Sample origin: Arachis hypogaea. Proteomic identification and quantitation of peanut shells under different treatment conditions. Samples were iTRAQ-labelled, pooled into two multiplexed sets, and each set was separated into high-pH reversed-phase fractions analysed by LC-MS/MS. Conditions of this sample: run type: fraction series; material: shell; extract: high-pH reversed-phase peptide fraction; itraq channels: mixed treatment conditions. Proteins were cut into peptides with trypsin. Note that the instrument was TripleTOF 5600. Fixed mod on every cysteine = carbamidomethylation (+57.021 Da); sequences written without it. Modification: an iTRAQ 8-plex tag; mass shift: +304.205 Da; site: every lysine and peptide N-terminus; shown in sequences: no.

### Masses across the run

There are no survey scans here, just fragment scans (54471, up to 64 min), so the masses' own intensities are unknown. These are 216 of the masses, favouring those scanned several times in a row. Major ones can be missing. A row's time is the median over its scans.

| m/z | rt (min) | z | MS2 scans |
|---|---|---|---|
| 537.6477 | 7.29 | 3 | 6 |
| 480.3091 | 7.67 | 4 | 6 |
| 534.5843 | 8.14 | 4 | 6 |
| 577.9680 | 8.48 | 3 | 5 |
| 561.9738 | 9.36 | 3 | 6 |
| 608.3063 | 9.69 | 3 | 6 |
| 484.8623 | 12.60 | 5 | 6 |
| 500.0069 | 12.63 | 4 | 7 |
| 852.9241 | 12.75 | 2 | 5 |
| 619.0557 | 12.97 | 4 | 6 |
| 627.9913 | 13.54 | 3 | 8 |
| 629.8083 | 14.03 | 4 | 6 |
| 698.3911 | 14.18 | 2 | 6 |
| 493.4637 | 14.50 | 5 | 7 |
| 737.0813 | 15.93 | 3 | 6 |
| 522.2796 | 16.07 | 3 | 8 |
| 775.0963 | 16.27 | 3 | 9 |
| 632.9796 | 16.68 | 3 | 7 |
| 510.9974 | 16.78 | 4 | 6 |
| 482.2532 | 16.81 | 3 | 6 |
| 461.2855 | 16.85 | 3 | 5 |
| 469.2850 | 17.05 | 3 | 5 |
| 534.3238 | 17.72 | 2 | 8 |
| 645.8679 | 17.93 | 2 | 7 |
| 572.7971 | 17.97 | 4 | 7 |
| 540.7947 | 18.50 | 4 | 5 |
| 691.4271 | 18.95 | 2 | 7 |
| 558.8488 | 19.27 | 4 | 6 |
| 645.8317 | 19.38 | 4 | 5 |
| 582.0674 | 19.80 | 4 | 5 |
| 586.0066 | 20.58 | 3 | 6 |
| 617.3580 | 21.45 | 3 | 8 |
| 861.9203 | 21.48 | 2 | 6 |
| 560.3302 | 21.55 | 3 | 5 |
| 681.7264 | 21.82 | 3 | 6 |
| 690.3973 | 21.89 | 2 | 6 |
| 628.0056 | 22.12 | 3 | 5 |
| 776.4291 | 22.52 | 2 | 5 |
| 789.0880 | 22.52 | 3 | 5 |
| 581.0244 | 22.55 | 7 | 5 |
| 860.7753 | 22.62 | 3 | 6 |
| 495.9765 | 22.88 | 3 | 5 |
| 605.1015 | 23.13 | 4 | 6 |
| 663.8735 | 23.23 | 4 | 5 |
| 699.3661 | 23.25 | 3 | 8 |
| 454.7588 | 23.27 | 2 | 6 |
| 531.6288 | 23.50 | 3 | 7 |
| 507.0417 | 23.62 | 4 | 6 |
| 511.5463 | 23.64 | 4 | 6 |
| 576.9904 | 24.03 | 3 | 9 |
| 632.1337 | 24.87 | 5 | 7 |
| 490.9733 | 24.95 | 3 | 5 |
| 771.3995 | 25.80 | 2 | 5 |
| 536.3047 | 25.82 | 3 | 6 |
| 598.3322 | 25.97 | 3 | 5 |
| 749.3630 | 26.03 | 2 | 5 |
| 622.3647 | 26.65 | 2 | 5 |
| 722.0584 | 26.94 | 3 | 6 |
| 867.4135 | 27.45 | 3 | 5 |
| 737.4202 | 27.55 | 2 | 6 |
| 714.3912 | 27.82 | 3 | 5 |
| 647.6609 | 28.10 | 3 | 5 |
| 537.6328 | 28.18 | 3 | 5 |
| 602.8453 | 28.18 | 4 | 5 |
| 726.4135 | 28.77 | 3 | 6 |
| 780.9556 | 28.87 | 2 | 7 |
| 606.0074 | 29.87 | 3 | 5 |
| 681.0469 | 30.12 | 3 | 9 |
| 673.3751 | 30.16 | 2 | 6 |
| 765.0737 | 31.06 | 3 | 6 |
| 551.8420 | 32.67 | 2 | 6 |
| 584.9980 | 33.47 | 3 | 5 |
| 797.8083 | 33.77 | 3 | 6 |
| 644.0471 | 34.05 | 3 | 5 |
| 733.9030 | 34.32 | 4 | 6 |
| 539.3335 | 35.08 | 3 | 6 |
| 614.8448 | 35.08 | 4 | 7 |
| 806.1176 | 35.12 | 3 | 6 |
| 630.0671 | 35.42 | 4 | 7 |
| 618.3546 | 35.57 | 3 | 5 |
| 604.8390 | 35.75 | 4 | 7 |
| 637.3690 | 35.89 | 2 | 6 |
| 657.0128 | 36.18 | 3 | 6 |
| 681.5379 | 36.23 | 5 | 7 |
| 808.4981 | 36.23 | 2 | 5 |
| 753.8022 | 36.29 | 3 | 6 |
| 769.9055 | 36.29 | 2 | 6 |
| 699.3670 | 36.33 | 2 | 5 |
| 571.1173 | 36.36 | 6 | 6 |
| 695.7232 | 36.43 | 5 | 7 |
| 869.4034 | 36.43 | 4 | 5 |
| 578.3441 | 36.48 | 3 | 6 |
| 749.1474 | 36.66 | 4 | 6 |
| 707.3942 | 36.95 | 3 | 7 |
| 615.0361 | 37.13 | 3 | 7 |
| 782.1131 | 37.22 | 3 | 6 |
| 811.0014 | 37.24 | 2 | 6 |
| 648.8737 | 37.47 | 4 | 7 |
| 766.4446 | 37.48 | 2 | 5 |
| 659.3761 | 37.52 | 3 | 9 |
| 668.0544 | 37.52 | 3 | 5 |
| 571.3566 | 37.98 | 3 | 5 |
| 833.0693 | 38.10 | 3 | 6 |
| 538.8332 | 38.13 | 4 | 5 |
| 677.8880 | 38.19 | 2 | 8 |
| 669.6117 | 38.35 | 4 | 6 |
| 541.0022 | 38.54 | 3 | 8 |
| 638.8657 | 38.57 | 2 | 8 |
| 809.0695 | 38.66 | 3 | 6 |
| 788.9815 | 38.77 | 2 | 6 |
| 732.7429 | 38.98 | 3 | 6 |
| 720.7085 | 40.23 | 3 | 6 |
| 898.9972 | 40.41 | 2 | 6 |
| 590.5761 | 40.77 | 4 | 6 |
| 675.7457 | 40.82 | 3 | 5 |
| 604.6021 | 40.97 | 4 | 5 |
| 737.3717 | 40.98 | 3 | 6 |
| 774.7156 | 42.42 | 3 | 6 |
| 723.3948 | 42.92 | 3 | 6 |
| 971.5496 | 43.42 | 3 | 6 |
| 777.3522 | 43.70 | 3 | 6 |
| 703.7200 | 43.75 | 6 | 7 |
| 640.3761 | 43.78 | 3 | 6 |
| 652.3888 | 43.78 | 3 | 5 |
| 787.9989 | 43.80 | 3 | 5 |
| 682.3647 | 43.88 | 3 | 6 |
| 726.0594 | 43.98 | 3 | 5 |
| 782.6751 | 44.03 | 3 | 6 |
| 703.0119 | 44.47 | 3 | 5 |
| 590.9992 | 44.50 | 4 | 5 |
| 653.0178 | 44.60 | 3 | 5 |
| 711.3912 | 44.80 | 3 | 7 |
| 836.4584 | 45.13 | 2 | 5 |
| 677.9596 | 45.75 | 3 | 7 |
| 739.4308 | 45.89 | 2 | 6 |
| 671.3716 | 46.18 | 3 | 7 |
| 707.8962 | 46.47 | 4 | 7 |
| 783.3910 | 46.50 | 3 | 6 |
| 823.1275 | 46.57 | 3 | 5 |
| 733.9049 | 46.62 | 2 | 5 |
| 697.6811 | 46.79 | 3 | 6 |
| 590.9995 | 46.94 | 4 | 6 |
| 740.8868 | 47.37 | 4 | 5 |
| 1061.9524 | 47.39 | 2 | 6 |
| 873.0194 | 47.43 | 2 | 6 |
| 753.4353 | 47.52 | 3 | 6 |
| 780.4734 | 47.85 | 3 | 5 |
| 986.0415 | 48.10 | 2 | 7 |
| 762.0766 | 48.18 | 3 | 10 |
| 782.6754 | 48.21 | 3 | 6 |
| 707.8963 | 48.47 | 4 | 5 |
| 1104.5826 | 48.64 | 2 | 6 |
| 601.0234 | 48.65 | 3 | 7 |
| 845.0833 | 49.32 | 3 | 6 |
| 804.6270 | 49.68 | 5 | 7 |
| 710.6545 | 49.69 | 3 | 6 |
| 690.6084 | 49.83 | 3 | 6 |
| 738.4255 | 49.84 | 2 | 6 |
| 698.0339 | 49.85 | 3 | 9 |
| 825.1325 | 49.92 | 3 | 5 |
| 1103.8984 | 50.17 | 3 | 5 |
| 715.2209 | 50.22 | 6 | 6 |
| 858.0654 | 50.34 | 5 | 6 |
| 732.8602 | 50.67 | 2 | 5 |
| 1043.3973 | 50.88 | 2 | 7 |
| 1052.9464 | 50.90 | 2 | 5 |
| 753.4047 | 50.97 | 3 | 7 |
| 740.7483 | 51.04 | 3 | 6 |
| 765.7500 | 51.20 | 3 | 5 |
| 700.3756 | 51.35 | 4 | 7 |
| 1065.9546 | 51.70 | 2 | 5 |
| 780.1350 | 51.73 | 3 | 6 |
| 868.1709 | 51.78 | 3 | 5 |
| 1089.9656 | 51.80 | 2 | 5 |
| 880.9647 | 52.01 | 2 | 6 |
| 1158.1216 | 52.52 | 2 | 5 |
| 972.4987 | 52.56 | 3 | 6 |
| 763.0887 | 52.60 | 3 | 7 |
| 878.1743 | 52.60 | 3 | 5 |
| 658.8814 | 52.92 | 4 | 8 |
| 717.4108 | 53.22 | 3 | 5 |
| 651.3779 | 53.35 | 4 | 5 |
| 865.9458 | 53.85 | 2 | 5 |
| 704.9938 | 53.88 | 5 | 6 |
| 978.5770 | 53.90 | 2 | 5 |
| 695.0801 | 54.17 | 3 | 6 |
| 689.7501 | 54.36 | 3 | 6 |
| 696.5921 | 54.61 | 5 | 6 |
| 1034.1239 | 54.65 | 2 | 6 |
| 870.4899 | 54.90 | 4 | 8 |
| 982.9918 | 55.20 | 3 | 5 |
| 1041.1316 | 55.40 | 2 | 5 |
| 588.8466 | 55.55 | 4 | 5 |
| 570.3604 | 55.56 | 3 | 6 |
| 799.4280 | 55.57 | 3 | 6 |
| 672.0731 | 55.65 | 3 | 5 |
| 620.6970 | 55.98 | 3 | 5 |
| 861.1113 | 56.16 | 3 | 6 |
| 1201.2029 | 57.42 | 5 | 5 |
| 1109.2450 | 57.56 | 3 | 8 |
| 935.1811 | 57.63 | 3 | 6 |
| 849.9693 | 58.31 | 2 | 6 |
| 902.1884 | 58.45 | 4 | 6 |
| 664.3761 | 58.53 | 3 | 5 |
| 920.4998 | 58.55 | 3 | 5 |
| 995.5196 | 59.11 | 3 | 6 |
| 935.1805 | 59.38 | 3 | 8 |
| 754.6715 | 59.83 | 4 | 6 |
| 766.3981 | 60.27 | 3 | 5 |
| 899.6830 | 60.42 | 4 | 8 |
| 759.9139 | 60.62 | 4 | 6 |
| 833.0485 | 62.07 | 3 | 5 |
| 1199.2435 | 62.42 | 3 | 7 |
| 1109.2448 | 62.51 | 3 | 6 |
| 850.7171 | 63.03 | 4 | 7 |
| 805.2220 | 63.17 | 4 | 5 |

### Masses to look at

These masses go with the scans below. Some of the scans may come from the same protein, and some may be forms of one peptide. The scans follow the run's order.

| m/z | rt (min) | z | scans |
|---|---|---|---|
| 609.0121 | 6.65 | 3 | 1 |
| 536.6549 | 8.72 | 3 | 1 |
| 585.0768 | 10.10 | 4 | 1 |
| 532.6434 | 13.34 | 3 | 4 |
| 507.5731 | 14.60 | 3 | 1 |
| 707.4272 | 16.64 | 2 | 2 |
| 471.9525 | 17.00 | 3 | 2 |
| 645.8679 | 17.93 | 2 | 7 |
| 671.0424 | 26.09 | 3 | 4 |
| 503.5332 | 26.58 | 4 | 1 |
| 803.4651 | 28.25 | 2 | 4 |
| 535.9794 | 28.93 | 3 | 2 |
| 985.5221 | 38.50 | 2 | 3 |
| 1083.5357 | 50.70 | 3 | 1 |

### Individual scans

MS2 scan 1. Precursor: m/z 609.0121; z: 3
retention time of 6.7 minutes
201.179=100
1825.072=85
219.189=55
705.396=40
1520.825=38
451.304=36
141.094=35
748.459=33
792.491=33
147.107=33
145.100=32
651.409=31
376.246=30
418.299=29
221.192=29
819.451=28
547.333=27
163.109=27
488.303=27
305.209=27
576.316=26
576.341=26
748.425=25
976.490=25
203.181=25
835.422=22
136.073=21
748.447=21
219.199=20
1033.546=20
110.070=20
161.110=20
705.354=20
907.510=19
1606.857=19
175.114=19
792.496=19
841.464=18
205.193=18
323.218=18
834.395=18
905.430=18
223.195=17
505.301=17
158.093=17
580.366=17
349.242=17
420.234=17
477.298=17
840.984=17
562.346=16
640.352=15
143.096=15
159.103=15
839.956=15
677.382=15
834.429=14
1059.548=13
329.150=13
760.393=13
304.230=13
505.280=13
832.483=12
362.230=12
Peak identities: {"y4": 792.496, "y5 +D": 907.510, "b1 +L": 418.299, "b2 +E": 547.333, "b4 +GT": 705.396, "b5 +N": 819.451, "b7 +VD": 1033.546, "y1-17": 158.093, "tag ion": 305.209}
Hits:
- LEGTNVDQGKR (90%)
From: Succinate--CoA ligase [ADP-forming] subunit beta, mitochondrial (Ahy_A02g009260, A0A445EGP6)

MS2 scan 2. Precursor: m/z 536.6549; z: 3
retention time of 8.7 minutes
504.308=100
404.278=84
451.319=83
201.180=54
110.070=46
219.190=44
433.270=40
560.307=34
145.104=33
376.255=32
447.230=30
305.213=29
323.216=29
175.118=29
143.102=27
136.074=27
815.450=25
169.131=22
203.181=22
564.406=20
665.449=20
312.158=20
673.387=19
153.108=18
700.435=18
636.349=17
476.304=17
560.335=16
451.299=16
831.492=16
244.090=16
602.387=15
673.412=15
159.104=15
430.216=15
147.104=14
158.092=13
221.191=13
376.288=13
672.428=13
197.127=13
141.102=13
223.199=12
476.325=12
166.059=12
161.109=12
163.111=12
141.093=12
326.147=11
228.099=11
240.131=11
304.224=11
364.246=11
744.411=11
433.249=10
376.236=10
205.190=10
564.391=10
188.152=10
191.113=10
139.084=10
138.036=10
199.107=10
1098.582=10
Peak identities: {"y1 +K": 451.319, "y2 +I": 564.406, "y3 +T": 665.449, "b1 +A": 376.255, "b2 +G": 433.270, "b3 +A": 504.308, "b5 +PV": 700.435, "b6 +D": 815.450, "int PVD": 312.158, "tag ion": 305.213}
Hits:
- AGAPVDQTIK (99%)
From: a variant or close relative of 6-phosphogluconate dehydrogenase, decarboxylating (Ahy_A04g020728, A0A445DIG0)

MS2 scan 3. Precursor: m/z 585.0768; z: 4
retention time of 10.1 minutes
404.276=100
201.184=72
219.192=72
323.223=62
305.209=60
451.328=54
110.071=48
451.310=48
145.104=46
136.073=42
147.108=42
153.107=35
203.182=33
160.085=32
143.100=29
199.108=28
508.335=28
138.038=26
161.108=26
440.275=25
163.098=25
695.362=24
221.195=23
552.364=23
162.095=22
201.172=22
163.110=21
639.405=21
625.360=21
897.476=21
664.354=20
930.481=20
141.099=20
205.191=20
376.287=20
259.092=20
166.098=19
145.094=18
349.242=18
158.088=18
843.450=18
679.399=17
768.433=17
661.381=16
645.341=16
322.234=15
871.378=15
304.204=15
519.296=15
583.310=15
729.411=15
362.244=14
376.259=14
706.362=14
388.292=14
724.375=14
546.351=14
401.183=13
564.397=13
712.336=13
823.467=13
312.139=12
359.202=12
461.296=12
Peak identities: {"y1 +K": 451.310, "y2 +T": 552.364, "y3 +S": 639.405, "y4 +E": 768.433, "y5 +E": 897.476, "y12^3": 645.341, "b1 +V": 404.276, "b6-18": 843.450, "a1": 376.287, "tag ion": 305.209}
Hits:
- VPESGSFKEESTK (90%)
From: Patellin-3 (Ahy_B08g089136, A0A444XWS8)

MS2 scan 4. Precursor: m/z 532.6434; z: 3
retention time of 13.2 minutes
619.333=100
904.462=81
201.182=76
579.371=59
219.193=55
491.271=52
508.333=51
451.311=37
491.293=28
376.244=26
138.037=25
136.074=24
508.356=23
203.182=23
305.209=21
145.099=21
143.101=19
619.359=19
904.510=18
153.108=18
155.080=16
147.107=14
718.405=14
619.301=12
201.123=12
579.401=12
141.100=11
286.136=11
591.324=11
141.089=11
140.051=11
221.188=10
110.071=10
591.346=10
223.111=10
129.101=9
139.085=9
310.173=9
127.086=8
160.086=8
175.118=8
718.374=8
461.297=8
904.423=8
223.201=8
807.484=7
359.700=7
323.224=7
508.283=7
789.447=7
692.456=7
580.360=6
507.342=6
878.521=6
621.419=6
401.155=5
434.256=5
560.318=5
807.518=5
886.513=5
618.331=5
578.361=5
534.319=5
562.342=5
Peak identities: {"y1 +K": 451.311, "y2 +G": 508.333, "y3 +A": 579.371, "y4 +I": 692.456, "y5 +D": 807.484, "y6 +A": 878.521, "b1 +A": 376.244, "b2 +D": 491.271, "b3 +Q": 619.333, "b4 +V": 718.405, "b5 +A": 789.447, "b6 +D": 904.462, "y3-17": 562.342, "a3": 591.346, "int VAD": 286.136, "tag ion": 305.209}
Hits:
- ADQVADIAGK (99%)
From: Succinate--CoA ligase [ADP-forming] subunit beta, mitochondrial (Ahy_A02g009260, A0A445EGP6)

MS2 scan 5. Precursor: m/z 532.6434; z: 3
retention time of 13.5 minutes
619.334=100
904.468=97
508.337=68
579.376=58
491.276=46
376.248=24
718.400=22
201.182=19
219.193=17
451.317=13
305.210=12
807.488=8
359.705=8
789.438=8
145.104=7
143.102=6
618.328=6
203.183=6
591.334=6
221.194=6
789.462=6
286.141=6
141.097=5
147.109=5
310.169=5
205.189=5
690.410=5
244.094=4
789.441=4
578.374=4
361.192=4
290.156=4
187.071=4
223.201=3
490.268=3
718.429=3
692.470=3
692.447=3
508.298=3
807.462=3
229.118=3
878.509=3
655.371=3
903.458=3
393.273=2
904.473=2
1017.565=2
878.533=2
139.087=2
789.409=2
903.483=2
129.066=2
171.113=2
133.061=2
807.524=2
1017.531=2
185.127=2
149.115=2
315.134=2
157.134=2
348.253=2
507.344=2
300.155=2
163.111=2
The same precursor as scan 4 and at about the same time. Recurring here: that scan's b4, b5, b6, y1, y2, y3, y5 and y6.
Peak identities: {"y1 +K": 451.317, "y2 +G": 508.337, "y3 +A": 579.376, "y5 +DI": 807.488, "y6 +A": 878.533, "b1 +A": 376.248, "b2 +D": 491.276, "b3 +Q": 619.334, "b4 +V": 718.400, "b5 +A": 789.441, "b6 +D": 904.468, "a1": 348.253, "a3": 591.334, "a4": 690.410, "int AG": 129.066, "int IA-28": 157.134, "int VA": 171.113, "int IA": 185.127, "int AD": 187.071, "int DI": 229.118, "int DQ": 244.094, "int VAD": 286.141, "int ADI": 300.155, "tag ion": 305.210}
Hits:
- ADQVADIAGK (99%)
From: Succinate--CoA ligase [ADP-forming] subunit beta, mitochondrial (Ahy_A02g009260, A0A445EGP6)

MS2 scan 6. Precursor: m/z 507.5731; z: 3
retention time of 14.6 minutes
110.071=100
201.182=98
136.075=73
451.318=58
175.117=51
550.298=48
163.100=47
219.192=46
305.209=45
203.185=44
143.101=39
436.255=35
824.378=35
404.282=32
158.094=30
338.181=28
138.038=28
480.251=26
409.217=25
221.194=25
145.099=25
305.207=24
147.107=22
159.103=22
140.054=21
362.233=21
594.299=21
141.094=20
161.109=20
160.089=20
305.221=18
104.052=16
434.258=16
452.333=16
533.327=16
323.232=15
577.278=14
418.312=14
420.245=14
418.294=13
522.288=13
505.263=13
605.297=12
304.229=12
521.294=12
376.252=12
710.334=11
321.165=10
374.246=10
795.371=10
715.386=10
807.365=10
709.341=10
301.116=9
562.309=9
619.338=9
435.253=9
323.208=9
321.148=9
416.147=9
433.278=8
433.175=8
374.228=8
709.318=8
Peak identities: {"y1 +R": 175.117, "y2 +Y": 338.181, "y3 +A": 409.217, "y4 +A": 480.251, "y5 +N": 594.299, "y6 +D": 709.318, "b1 +M": 436.255, "b2 +N": 550.298, "y1-17": 158.094, "y2-17": 321.148, "y5-17": 577.278, "b4-17": 795.371, "a2": 522.288, "immonium M": 104.052, "immonium Y": 136.075, "tag ion": 305.209}
Hits:
- MNFDDNAAYR (99%)
From: Succinate--CoA ligase [ADP-forming] subunit beta, mitochondrial (Ahy_A02g009260, A0A445EGP6)

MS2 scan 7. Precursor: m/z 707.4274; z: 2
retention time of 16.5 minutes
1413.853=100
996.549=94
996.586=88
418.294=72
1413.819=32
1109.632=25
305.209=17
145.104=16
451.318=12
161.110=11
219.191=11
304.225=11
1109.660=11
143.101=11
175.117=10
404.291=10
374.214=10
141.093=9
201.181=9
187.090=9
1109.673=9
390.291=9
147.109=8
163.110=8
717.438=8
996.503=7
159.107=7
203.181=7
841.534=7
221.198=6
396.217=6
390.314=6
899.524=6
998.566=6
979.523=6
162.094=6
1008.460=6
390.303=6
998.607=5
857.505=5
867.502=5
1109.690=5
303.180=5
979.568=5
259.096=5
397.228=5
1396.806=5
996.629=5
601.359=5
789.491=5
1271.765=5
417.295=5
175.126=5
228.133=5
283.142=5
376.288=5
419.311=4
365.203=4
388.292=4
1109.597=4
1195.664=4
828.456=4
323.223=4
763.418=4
Peak identities: {"y1 +R": 175.117, "y2 +Q": 303.180, "y3 +A": 374.214, "y7": 828.456, "y8 +A": 899.524, "y9 +P": 996.549, "b1 +L": 418.294, "y9-17": 979.523, "a1": 390.303, "tag ion": 305.209}
Hits:
- LPANLVQAQR (99%)
From: 6-phosphogluconate dehydrogenase, decarboxylating (Ahy_A04g020728, A0A445DIG0)

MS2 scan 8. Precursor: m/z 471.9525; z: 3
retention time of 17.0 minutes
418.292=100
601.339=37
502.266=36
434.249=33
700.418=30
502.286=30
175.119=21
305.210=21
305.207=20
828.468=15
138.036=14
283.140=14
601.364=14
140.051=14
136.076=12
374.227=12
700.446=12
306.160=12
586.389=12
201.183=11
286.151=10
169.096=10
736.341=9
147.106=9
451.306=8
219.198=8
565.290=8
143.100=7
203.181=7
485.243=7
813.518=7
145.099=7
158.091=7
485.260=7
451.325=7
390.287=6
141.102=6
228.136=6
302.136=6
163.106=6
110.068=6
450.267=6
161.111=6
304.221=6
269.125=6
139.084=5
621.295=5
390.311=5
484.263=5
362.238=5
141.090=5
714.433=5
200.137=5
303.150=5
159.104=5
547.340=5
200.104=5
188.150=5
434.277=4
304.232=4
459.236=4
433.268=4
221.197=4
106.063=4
Same neutral mass as scan 7, at another charge. Shared peaks include scan 7's b1, y1 and y7.
Peak identities: {"y1 +R": 175.119, "y4 +QAQ": 502.266, "y5 +V": 601.339, "y6 +L": 714.433, "y7 +N": 828.468, "b1 +L": 418.292, "b3 +PA": 586.389, "b4 +N": 700.418, "b5 +L": 813.518, "y1-17": 158.091, "y2-17": 286.151, "y4-18": 484.263, "y4-17": 485.243, "int PAN": 283.140, "tag ion": 305.210}
Hits:
- LPANLVQAQR (99%)
From: 6-phosphogluconate dehydrogenase, decarboxylating (Ahy_A04g020728, A0A445DIG0)

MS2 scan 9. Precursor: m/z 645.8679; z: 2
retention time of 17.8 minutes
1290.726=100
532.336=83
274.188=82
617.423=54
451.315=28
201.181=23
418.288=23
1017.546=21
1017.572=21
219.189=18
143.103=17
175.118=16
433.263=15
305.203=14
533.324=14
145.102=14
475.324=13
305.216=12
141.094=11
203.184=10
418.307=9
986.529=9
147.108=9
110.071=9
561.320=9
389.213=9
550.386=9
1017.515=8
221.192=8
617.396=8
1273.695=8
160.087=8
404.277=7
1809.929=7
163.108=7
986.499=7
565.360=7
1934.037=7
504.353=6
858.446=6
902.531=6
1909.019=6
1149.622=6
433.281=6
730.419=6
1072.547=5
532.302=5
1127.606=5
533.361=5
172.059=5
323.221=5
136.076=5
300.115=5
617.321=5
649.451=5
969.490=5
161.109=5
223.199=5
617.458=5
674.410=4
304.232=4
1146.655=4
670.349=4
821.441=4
Peak identities: {"y1 +R": 175.118, "y2 +V": 274.188, "y3 +D": 389.213, "y5 +ID": 617.321, "y6 +L": 730.419, "b1 +Q": 433.263, "b2 +Q": 561.320, "b3 +L": 674.410, "b5 +ID": 902.531, "b6 +D": 1017.546, "a2": 533.324, "parent": 1290.726}
Hits:
- QQLIDDVR (99%)
From: a variant or close relative of 6-phosphogluconate dehydrogenase, decarboxylating (Ahy_A04g020728, A0A445DIG0)

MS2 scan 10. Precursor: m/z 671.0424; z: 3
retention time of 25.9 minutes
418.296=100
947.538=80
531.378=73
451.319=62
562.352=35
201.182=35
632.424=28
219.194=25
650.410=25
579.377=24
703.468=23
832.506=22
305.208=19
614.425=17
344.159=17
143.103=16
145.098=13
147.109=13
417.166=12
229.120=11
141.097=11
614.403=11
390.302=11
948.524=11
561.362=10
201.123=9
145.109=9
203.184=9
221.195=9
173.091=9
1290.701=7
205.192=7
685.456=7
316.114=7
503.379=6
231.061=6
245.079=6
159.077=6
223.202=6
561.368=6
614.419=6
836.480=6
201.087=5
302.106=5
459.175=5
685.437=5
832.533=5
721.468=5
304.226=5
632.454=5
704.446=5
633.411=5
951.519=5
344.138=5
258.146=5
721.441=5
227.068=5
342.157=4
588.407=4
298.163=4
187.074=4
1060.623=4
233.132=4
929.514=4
Peak identities: {"y1 +K": 451.319, "y2 +Q": 579.377, "y3 +A": 650.410, "y4 +A": 721.441, "y5 +D": 836.480, "y6 +D": 951.519, "b1 +L": 418.296, "b2 +I": 531.378, "b3 +T": 632.424, "b4 +A": 703.468, "b5 +E": 832.506, "b6 +D": 947.538, "b7 +L": 1060.623, "y2-18": 561.368, "y2-17": 562.352, "b3-18": 614.419, "b4-18": 685.456, "b6-18": 929.514, "a1": 390.302, "a2": 503.379, "int TA-28": 145.098, "int TA": 173.091, "int AE": 201.087, "int DL-28": 201.123, "int ED-18": 227.068, "int DL": 229.120, "int DD": 231.061, "int ED": 245.079, "int AED": 316.114, "int DLDD": 459.175}
Hits:
- LITAEDLDDAAQK (99%)
From: Succinate--CoA ligase [ADP-forming] subunit beta, mitochondrial (Ahy_A02g009260, A0A445EGP6)

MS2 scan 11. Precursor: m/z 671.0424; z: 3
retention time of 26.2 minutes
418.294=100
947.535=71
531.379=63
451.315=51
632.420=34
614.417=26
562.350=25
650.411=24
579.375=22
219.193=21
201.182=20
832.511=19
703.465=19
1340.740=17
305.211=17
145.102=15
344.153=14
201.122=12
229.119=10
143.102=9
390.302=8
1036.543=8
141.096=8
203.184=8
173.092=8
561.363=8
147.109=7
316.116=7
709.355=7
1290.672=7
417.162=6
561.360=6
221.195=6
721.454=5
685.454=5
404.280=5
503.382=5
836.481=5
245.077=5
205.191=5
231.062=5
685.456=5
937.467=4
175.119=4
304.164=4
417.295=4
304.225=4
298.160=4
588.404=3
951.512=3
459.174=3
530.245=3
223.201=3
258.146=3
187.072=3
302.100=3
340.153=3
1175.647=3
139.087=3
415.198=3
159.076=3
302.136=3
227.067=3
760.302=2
Same precursor as scan 10 and at about the same time. The peaks in common include that scan's b5, b6, y1, y2, y3, y4, y5 and y6.
Peak identities: {"y1 +K": 451.315, "y2 +Q": 579.375, "y3 +A": 650.411, "y4 +A": 721.454, "y5 +D": 836.481, "y6 +D": 951.512, "b1 +L": 418.294, "b2 +I": 531.379, "b3 +T": 632.420, "b4 +A": 703.465, "b5 +E": 832.511, "b6 +D": 947.535, "b8 +LD": 1175.647, "b9 +D": 1290.672, "y2-18": 561.363, "y2-17": 562.350, "b3-18": 614.417, "b4-18": 685.454, "a1": 390.302, "a2": 503.382, "int DA-28": 159.076, "int TA": 173.092, "int DA": 187.072, "int DL-28": 201.122, "int ED-18": 227.067, "int DL": 229.119, "int DD": 231.062, "int ED": 245.077, "int DDA": 302.100, "int TAE": 302.136, "int AED": 316.116, "int TAED": 417.162, "int DLDD": 459.174, "tag ion": 305.211}
Hits:
- LITAEDLDDAAQK (99%)
From: Succinate--CoA ligase [ADP-forming] subunit beta, mitochondrial (Ahy_A02g009260, A0A445EGP6)

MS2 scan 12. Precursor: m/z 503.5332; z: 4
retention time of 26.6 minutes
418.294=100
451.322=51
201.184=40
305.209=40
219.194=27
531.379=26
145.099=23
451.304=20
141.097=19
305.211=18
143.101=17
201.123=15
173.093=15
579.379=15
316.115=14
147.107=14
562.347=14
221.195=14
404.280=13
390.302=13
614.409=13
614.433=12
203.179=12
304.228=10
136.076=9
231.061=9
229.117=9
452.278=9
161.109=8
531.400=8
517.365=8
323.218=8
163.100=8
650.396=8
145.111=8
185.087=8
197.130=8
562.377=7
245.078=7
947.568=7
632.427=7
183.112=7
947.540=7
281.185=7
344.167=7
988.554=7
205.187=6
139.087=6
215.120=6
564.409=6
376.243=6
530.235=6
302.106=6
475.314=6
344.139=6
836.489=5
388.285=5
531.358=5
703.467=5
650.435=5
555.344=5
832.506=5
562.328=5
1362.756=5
Same neutral mass as scan 10, at another charge. Shared peaks include that scan's b2, b3, b4, b5, b6, y1, y2 and y5.
Peak identities: {"y1 +K": 451.322, "y2 +Q": 579.379, "y5 +DAA": 836.489, "b1 +L": 418.294, "b2 +I": 531.379, "b3 +T": 632.427, "b4 +A": 703.467, "b5 +E": 832.506, "b6 +D": 947.540, "y2-17": 562.347, "b3-18": 614.409, "a1": 390.302, "int AED": 316.115, "tag ion": 305.211}
Hits:
- LITAEDLDDAAQK (99%)
From: Succinate--CoA ligase [ADP-forming] subunit beta, mitochondrial (Ahy_A02g009260, A0A445EGP6)

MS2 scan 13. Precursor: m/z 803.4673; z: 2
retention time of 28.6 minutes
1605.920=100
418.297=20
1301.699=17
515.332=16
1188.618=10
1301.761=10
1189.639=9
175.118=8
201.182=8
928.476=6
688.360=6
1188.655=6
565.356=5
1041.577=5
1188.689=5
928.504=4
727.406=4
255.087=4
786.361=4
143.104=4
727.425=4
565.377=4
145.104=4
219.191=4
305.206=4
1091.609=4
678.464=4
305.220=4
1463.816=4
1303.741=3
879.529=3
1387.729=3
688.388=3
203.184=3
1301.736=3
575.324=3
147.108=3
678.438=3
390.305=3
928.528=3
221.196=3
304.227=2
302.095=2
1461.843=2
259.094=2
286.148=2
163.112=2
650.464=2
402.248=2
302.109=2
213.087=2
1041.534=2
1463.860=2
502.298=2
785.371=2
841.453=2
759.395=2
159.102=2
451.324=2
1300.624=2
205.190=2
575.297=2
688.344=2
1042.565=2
Peak identities: {"y1 +R": 175.118, "y3 +VQ": 402.248, "y4 +L": 515.332, "y6 +PD": 727.406, "y7 +N": 841.453, "y8 +S": 928.476, "y9 +I": 1041.577, "y10 +F": 1188.655, "b1 +L": 418.297, "b2 +F": 565.356, "b3 +I": 678.438, "b5 +SN": 879.529, "b7 +PD": 1091.609, "b9 +LV": 1303.741, "y2-17": 286.148, "a1": 390.305, "a3": 650.464, "parent": 1605.920}
Hits:
- LFISNPDLVQR (99%)
From: NADH:flavin oxidoreductase/NADH oxidase N-terminal domain-containing protein (Ahy_Scaffold9g108598, A0A444WMX5)

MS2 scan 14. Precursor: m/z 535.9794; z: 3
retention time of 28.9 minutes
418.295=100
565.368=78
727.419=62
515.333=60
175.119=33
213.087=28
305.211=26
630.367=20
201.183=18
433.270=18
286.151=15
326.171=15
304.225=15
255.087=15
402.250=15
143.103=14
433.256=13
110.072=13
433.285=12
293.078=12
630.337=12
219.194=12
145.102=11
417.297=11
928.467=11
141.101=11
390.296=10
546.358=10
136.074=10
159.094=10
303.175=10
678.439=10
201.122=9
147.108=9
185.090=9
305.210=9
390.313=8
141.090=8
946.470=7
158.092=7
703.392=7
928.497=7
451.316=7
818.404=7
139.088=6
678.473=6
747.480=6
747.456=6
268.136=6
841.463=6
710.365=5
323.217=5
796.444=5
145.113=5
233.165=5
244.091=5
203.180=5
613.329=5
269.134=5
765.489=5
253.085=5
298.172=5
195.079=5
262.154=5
The same neutral mass as scan 13, at another charge and at about the same time. The peaks in common include that scan's b1, b2, b3, y1, y3, y4, y6 and y7.
Peak identities: {"y1 +R": 175.119, "y2 +Q": 303.175, "y3 +V": 402.250, "y4 +L": 515.333, "y5 +D": 630.367, "y6 +P": 727.419, "y7 +N": 841.463, "y8 +S": 928.497, "b1 +L": 418.295, "b2 +F": 565.368, "b3 +I": 678.439, "b4 +S": 765.489, "y1-17": 158.092, "y2-17": 286.151, "y5-17": 613.329, "b4-18": 747.480, "a1": 390.296, "int PD": 213.087, "int PDL": 326.171}
Hits:
- LFISNPDLVQR (99%)
From: NADH:flavin oxidoreductase/NADH oxidase N-terminal domain-containing protein (Ahy_Scaffold9g108598, A0A444WMX5)

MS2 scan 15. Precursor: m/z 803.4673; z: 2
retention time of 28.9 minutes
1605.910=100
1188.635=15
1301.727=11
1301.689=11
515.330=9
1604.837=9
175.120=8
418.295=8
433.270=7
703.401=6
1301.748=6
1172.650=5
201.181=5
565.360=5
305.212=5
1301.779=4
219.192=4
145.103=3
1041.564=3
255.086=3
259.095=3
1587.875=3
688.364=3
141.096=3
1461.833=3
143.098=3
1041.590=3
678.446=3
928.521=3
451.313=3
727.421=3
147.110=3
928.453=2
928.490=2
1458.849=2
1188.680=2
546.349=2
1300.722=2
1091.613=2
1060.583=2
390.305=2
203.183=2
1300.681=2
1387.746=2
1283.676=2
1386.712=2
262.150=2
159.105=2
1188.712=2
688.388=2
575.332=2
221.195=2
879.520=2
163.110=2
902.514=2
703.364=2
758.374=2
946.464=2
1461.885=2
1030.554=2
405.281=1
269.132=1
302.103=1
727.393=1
The same precursor as scan 13 and at about the same time. Shared peaks include that scan's b5, b7, y1, y4, y6, y8, y9 and y10.
Peak identities: {"y1 +R": 175.120, "y4 +LVQ": 515.330, "y6 +PD": 727.421, "y8 +SN": 928.490, "y9 +I": 1041.564, "y10 +F": 1188.635, "b1 +L": 418.295, "b2 +F": 565.360, "b3 +I": 678.446, "b5 +SN": 879.520, "b7 +PD": 1091.613, "a1": 390.305, "tag ion": 305.212}
Hits:
- LFISNPDLVQR (99%)
From: NADH:flavin oxidoreductase/NADH oxidase N-terminal domain-containing protein (Ahy_Scaffold9g108598, A0A444WMX5)

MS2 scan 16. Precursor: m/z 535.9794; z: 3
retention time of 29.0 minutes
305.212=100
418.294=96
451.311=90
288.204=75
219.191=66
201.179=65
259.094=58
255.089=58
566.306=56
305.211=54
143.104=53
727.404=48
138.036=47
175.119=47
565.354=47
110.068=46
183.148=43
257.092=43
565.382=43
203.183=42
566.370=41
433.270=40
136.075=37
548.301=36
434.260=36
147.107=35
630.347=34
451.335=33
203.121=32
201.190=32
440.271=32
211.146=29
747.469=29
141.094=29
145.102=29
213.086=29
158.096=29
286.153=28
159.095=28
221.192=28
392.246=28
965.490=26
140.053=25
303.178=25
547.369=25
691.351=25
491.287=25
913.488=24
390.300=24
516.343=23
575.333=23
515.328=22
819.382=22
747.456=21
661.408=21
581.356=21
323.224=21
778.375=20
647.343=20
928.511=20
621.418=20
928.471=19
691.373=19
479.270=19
Same precursor as scan 14 and at about the same time. Shared peaks include scan 14's b1, b2, y1, y2, y4 and y6.
Peak identities: {"y1 +R": 175.119, "y2 +Q": 303.178, "y4 +LV": 515.328, "y5 +D": 630.347, "y6 +P": 727.404, "y8 +SN": 928.471, "b1 +L": 418.294, "b2 +F": 565.354, "y2-17": 286.153, "b4-18": 747.469, "a1": 390.300, "tag ion": 305.211}
Hits:
- LFISNPDLVQR (99%)
From: NADH:flavin oxidoreductase/NADH oxidase N-terminal domain-containing protein (Ahy_Scaffold9g108598, A0A444WMX5)

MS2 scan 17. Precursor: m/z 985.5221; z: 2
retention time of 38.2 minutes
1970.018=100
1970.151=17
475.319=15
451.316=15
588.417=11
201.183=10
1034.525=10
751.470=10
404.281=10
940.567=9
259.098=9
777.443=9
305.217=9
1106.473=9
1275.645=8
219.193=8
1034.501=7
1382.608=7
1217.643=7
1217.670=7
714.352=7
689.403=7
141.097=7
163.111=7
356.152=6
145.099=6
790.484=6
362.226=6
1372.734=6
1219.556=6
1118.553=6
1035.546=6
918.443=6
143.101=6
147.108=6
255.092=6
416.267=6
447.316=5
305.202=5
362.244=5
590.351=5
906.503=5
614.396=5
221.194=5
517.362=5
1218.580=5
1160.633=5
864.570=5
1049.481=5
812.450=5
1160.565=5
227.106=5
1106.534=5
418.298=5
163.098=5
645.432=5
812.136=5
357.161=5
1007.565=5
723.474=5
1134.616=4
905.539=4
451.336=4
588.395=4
Peak identities: {"y10": 918.443, "y11 +M": 1049.481, "y12 +G": 1106.473, "y13 +L": 1219.556, "b2 +GL": 475.319, "b3 +L": 588.395, "b4 +Y": 751.470, "a2": 447.316, "a4": 723.474}
Hits:
- GLLYLGMGVSGGEEGAR (90%)
From: 6-phosphogluconate dehydrogenase, decarboxylating (Ahy_A04g020728, A0A445DIG0)

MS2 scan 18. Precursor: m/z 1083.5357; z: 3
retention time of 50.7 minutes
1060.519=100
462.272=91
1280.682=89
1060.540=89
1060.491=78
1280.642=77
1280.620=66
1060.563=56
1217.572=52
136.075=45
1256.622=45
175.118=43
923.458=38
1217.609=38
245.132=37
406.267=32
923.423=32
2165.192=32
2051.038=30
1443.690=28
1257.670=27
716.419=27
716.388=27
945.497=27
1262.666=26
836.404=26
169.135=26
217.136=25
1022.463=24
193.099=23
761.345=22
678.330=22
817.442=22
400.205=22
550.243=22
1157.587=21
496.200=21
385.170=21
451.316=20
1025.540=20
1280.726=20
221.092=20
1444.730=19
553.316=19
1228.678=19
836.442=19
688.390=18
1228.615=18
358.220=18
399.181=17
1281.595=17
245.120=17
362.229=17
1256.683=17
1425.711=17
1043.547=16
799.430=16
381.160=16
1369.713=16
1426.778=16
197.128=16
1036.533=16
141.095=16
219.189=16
Peak identities: {"y1 +R": 175.118, "y4 +SLS": 462.272, "y6 +TD": 678.330, "y8 +GT": 836.404, "y9 +S": 923.458, "y10 +L": 1036.533, "y12 +PF": 1280.642, "y13 +Y": 1443.690, "b1 +T": 406.267, "b3 +FY": 716.388, "b4 +T": 817.442, "b5 +Q": 945.497, "b6 +D": 1060.519, "b7 +P": 1157.587, "b8 +V": 1256.622, "b9 +I": 1369.713, "b10 +G": 1426.778, "y2-17": 245.120, "y13-18": 1425.711, "b4-18": 799.430, "a3": 688.390, "immonium Y": 136.075}
Hits:
- TFYTQDPVIGYTDYPFLSGTTDSLSR (99%)
From: NADH:flavin oxidoreductase/NADH oxidase N-terminal domain-containing protein (Ahy_Scaffold9g108598, A0A444WMX5)

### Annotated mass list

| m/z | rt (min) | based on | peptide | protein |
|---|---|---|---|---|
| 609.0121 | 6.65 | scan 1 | LEGTNVDQGKR | Succinate--CoA ligase [ADP-forming] subunit beta, mitochondrial (A0A445EGP6) |
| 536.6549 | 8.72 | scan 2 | AGAPVDQTIK | a variant or close relative of 6-phosphogluconate dehydrogenase, decarboxylating (A0A445DIG0) |
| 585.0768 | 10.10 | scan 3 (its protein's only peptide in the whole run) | VPESGSFKEESTK | Patellin-3 (A0A444XWS8) (rests on one peptide) |
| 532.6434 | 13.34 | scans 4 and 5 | ADQVADIAGK | Succinate--CoA ligase [ADP-forming] subunit beta, mitochondrial (A0A445EGP6) |
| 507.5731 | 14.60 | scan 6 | MNFDDNAAYR | Succinate--CoA ligase [ADP-forming] subunit beta, mitochondrial (A0A445EGP6) |
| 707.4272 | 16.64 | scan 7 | LPANLVQAQR | 6-phosphogluconate dehydrogenase, decarboxylating (A0A445DIG0) |
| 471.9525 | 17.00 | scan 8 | LPANLVQAQR | 6-phosphogluconate dehydrogenase, decarboxylating (A0A445DIG0) |
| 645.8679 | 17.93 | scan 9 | QQLIDDVR | a variant or close relative of 6-phosphogluconate dehydrogenase, decarboxylating (A0A445DIG0) |
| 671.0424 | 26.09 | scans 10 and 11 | LITAEDLDDAAQK | Succinate--CoA ligase [ADP-forming] subunit beta, mitochondrial (A0A445EGP6) |
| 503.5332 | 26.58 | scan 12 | LITAEDLDDAAQK | Succinate--CoA ligase [ADP-forming] subunit beta, mitochondrial (A0A445EGP6) |
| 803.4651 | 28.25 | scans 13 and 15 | LFISNPDLVQR | NADH:flavin oxidoreductase/NADH oxidase N-terminal domain-containing protein (A0A444WMX5) |
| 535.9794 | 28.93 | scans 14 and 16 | LFISNPDLVQR | NADH:flavin oxidoreductase/NADH oxidase N-terminal domain-containing protein (A0A444WMX5) |
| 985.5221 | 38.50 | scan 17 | GLLYLGMGVSGGEEGAR | 6-phosphogluconate dehydrogenase, decarboxylating (A0A445DIG0) |
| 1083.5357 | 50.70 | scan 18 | TFYTQDPVIGYTDYPFLSGTTDSLSR | NADH:flavin oxidoreductase/NADH oxidase N-terminal domain-containing protein (A0A444WMX5) |

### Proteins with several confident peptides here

- Scans 1, 4, 5, 6, 10, 11 and 12: 4 peptides of Succinate--CoA ligase [ADP-forming] subunit beta, mitochondrial (Ahy_A02g009260, A0A445EGP6). These scans cover residues 101-110, 251-260, 384-394 and 403-415 of its 421 residues.
- Scans 2, 7, 8, 9 and 17: 4 peptides of 6-phosphogluconate dehydrogenase, decarboxylating (Ahy_A04g020728, A0A445DIG0) or of its close relatives.
- Scans 13, 14, 15, 16 and 18: 2 peptides of NADH:flavin oxidoreductase/NADH oxidase N-terminal domain-containing protein (Ahy_Scaffold9g108598, A0A444WMX5). These scans cover residues 389-399 and 413-438 of its 439 residues.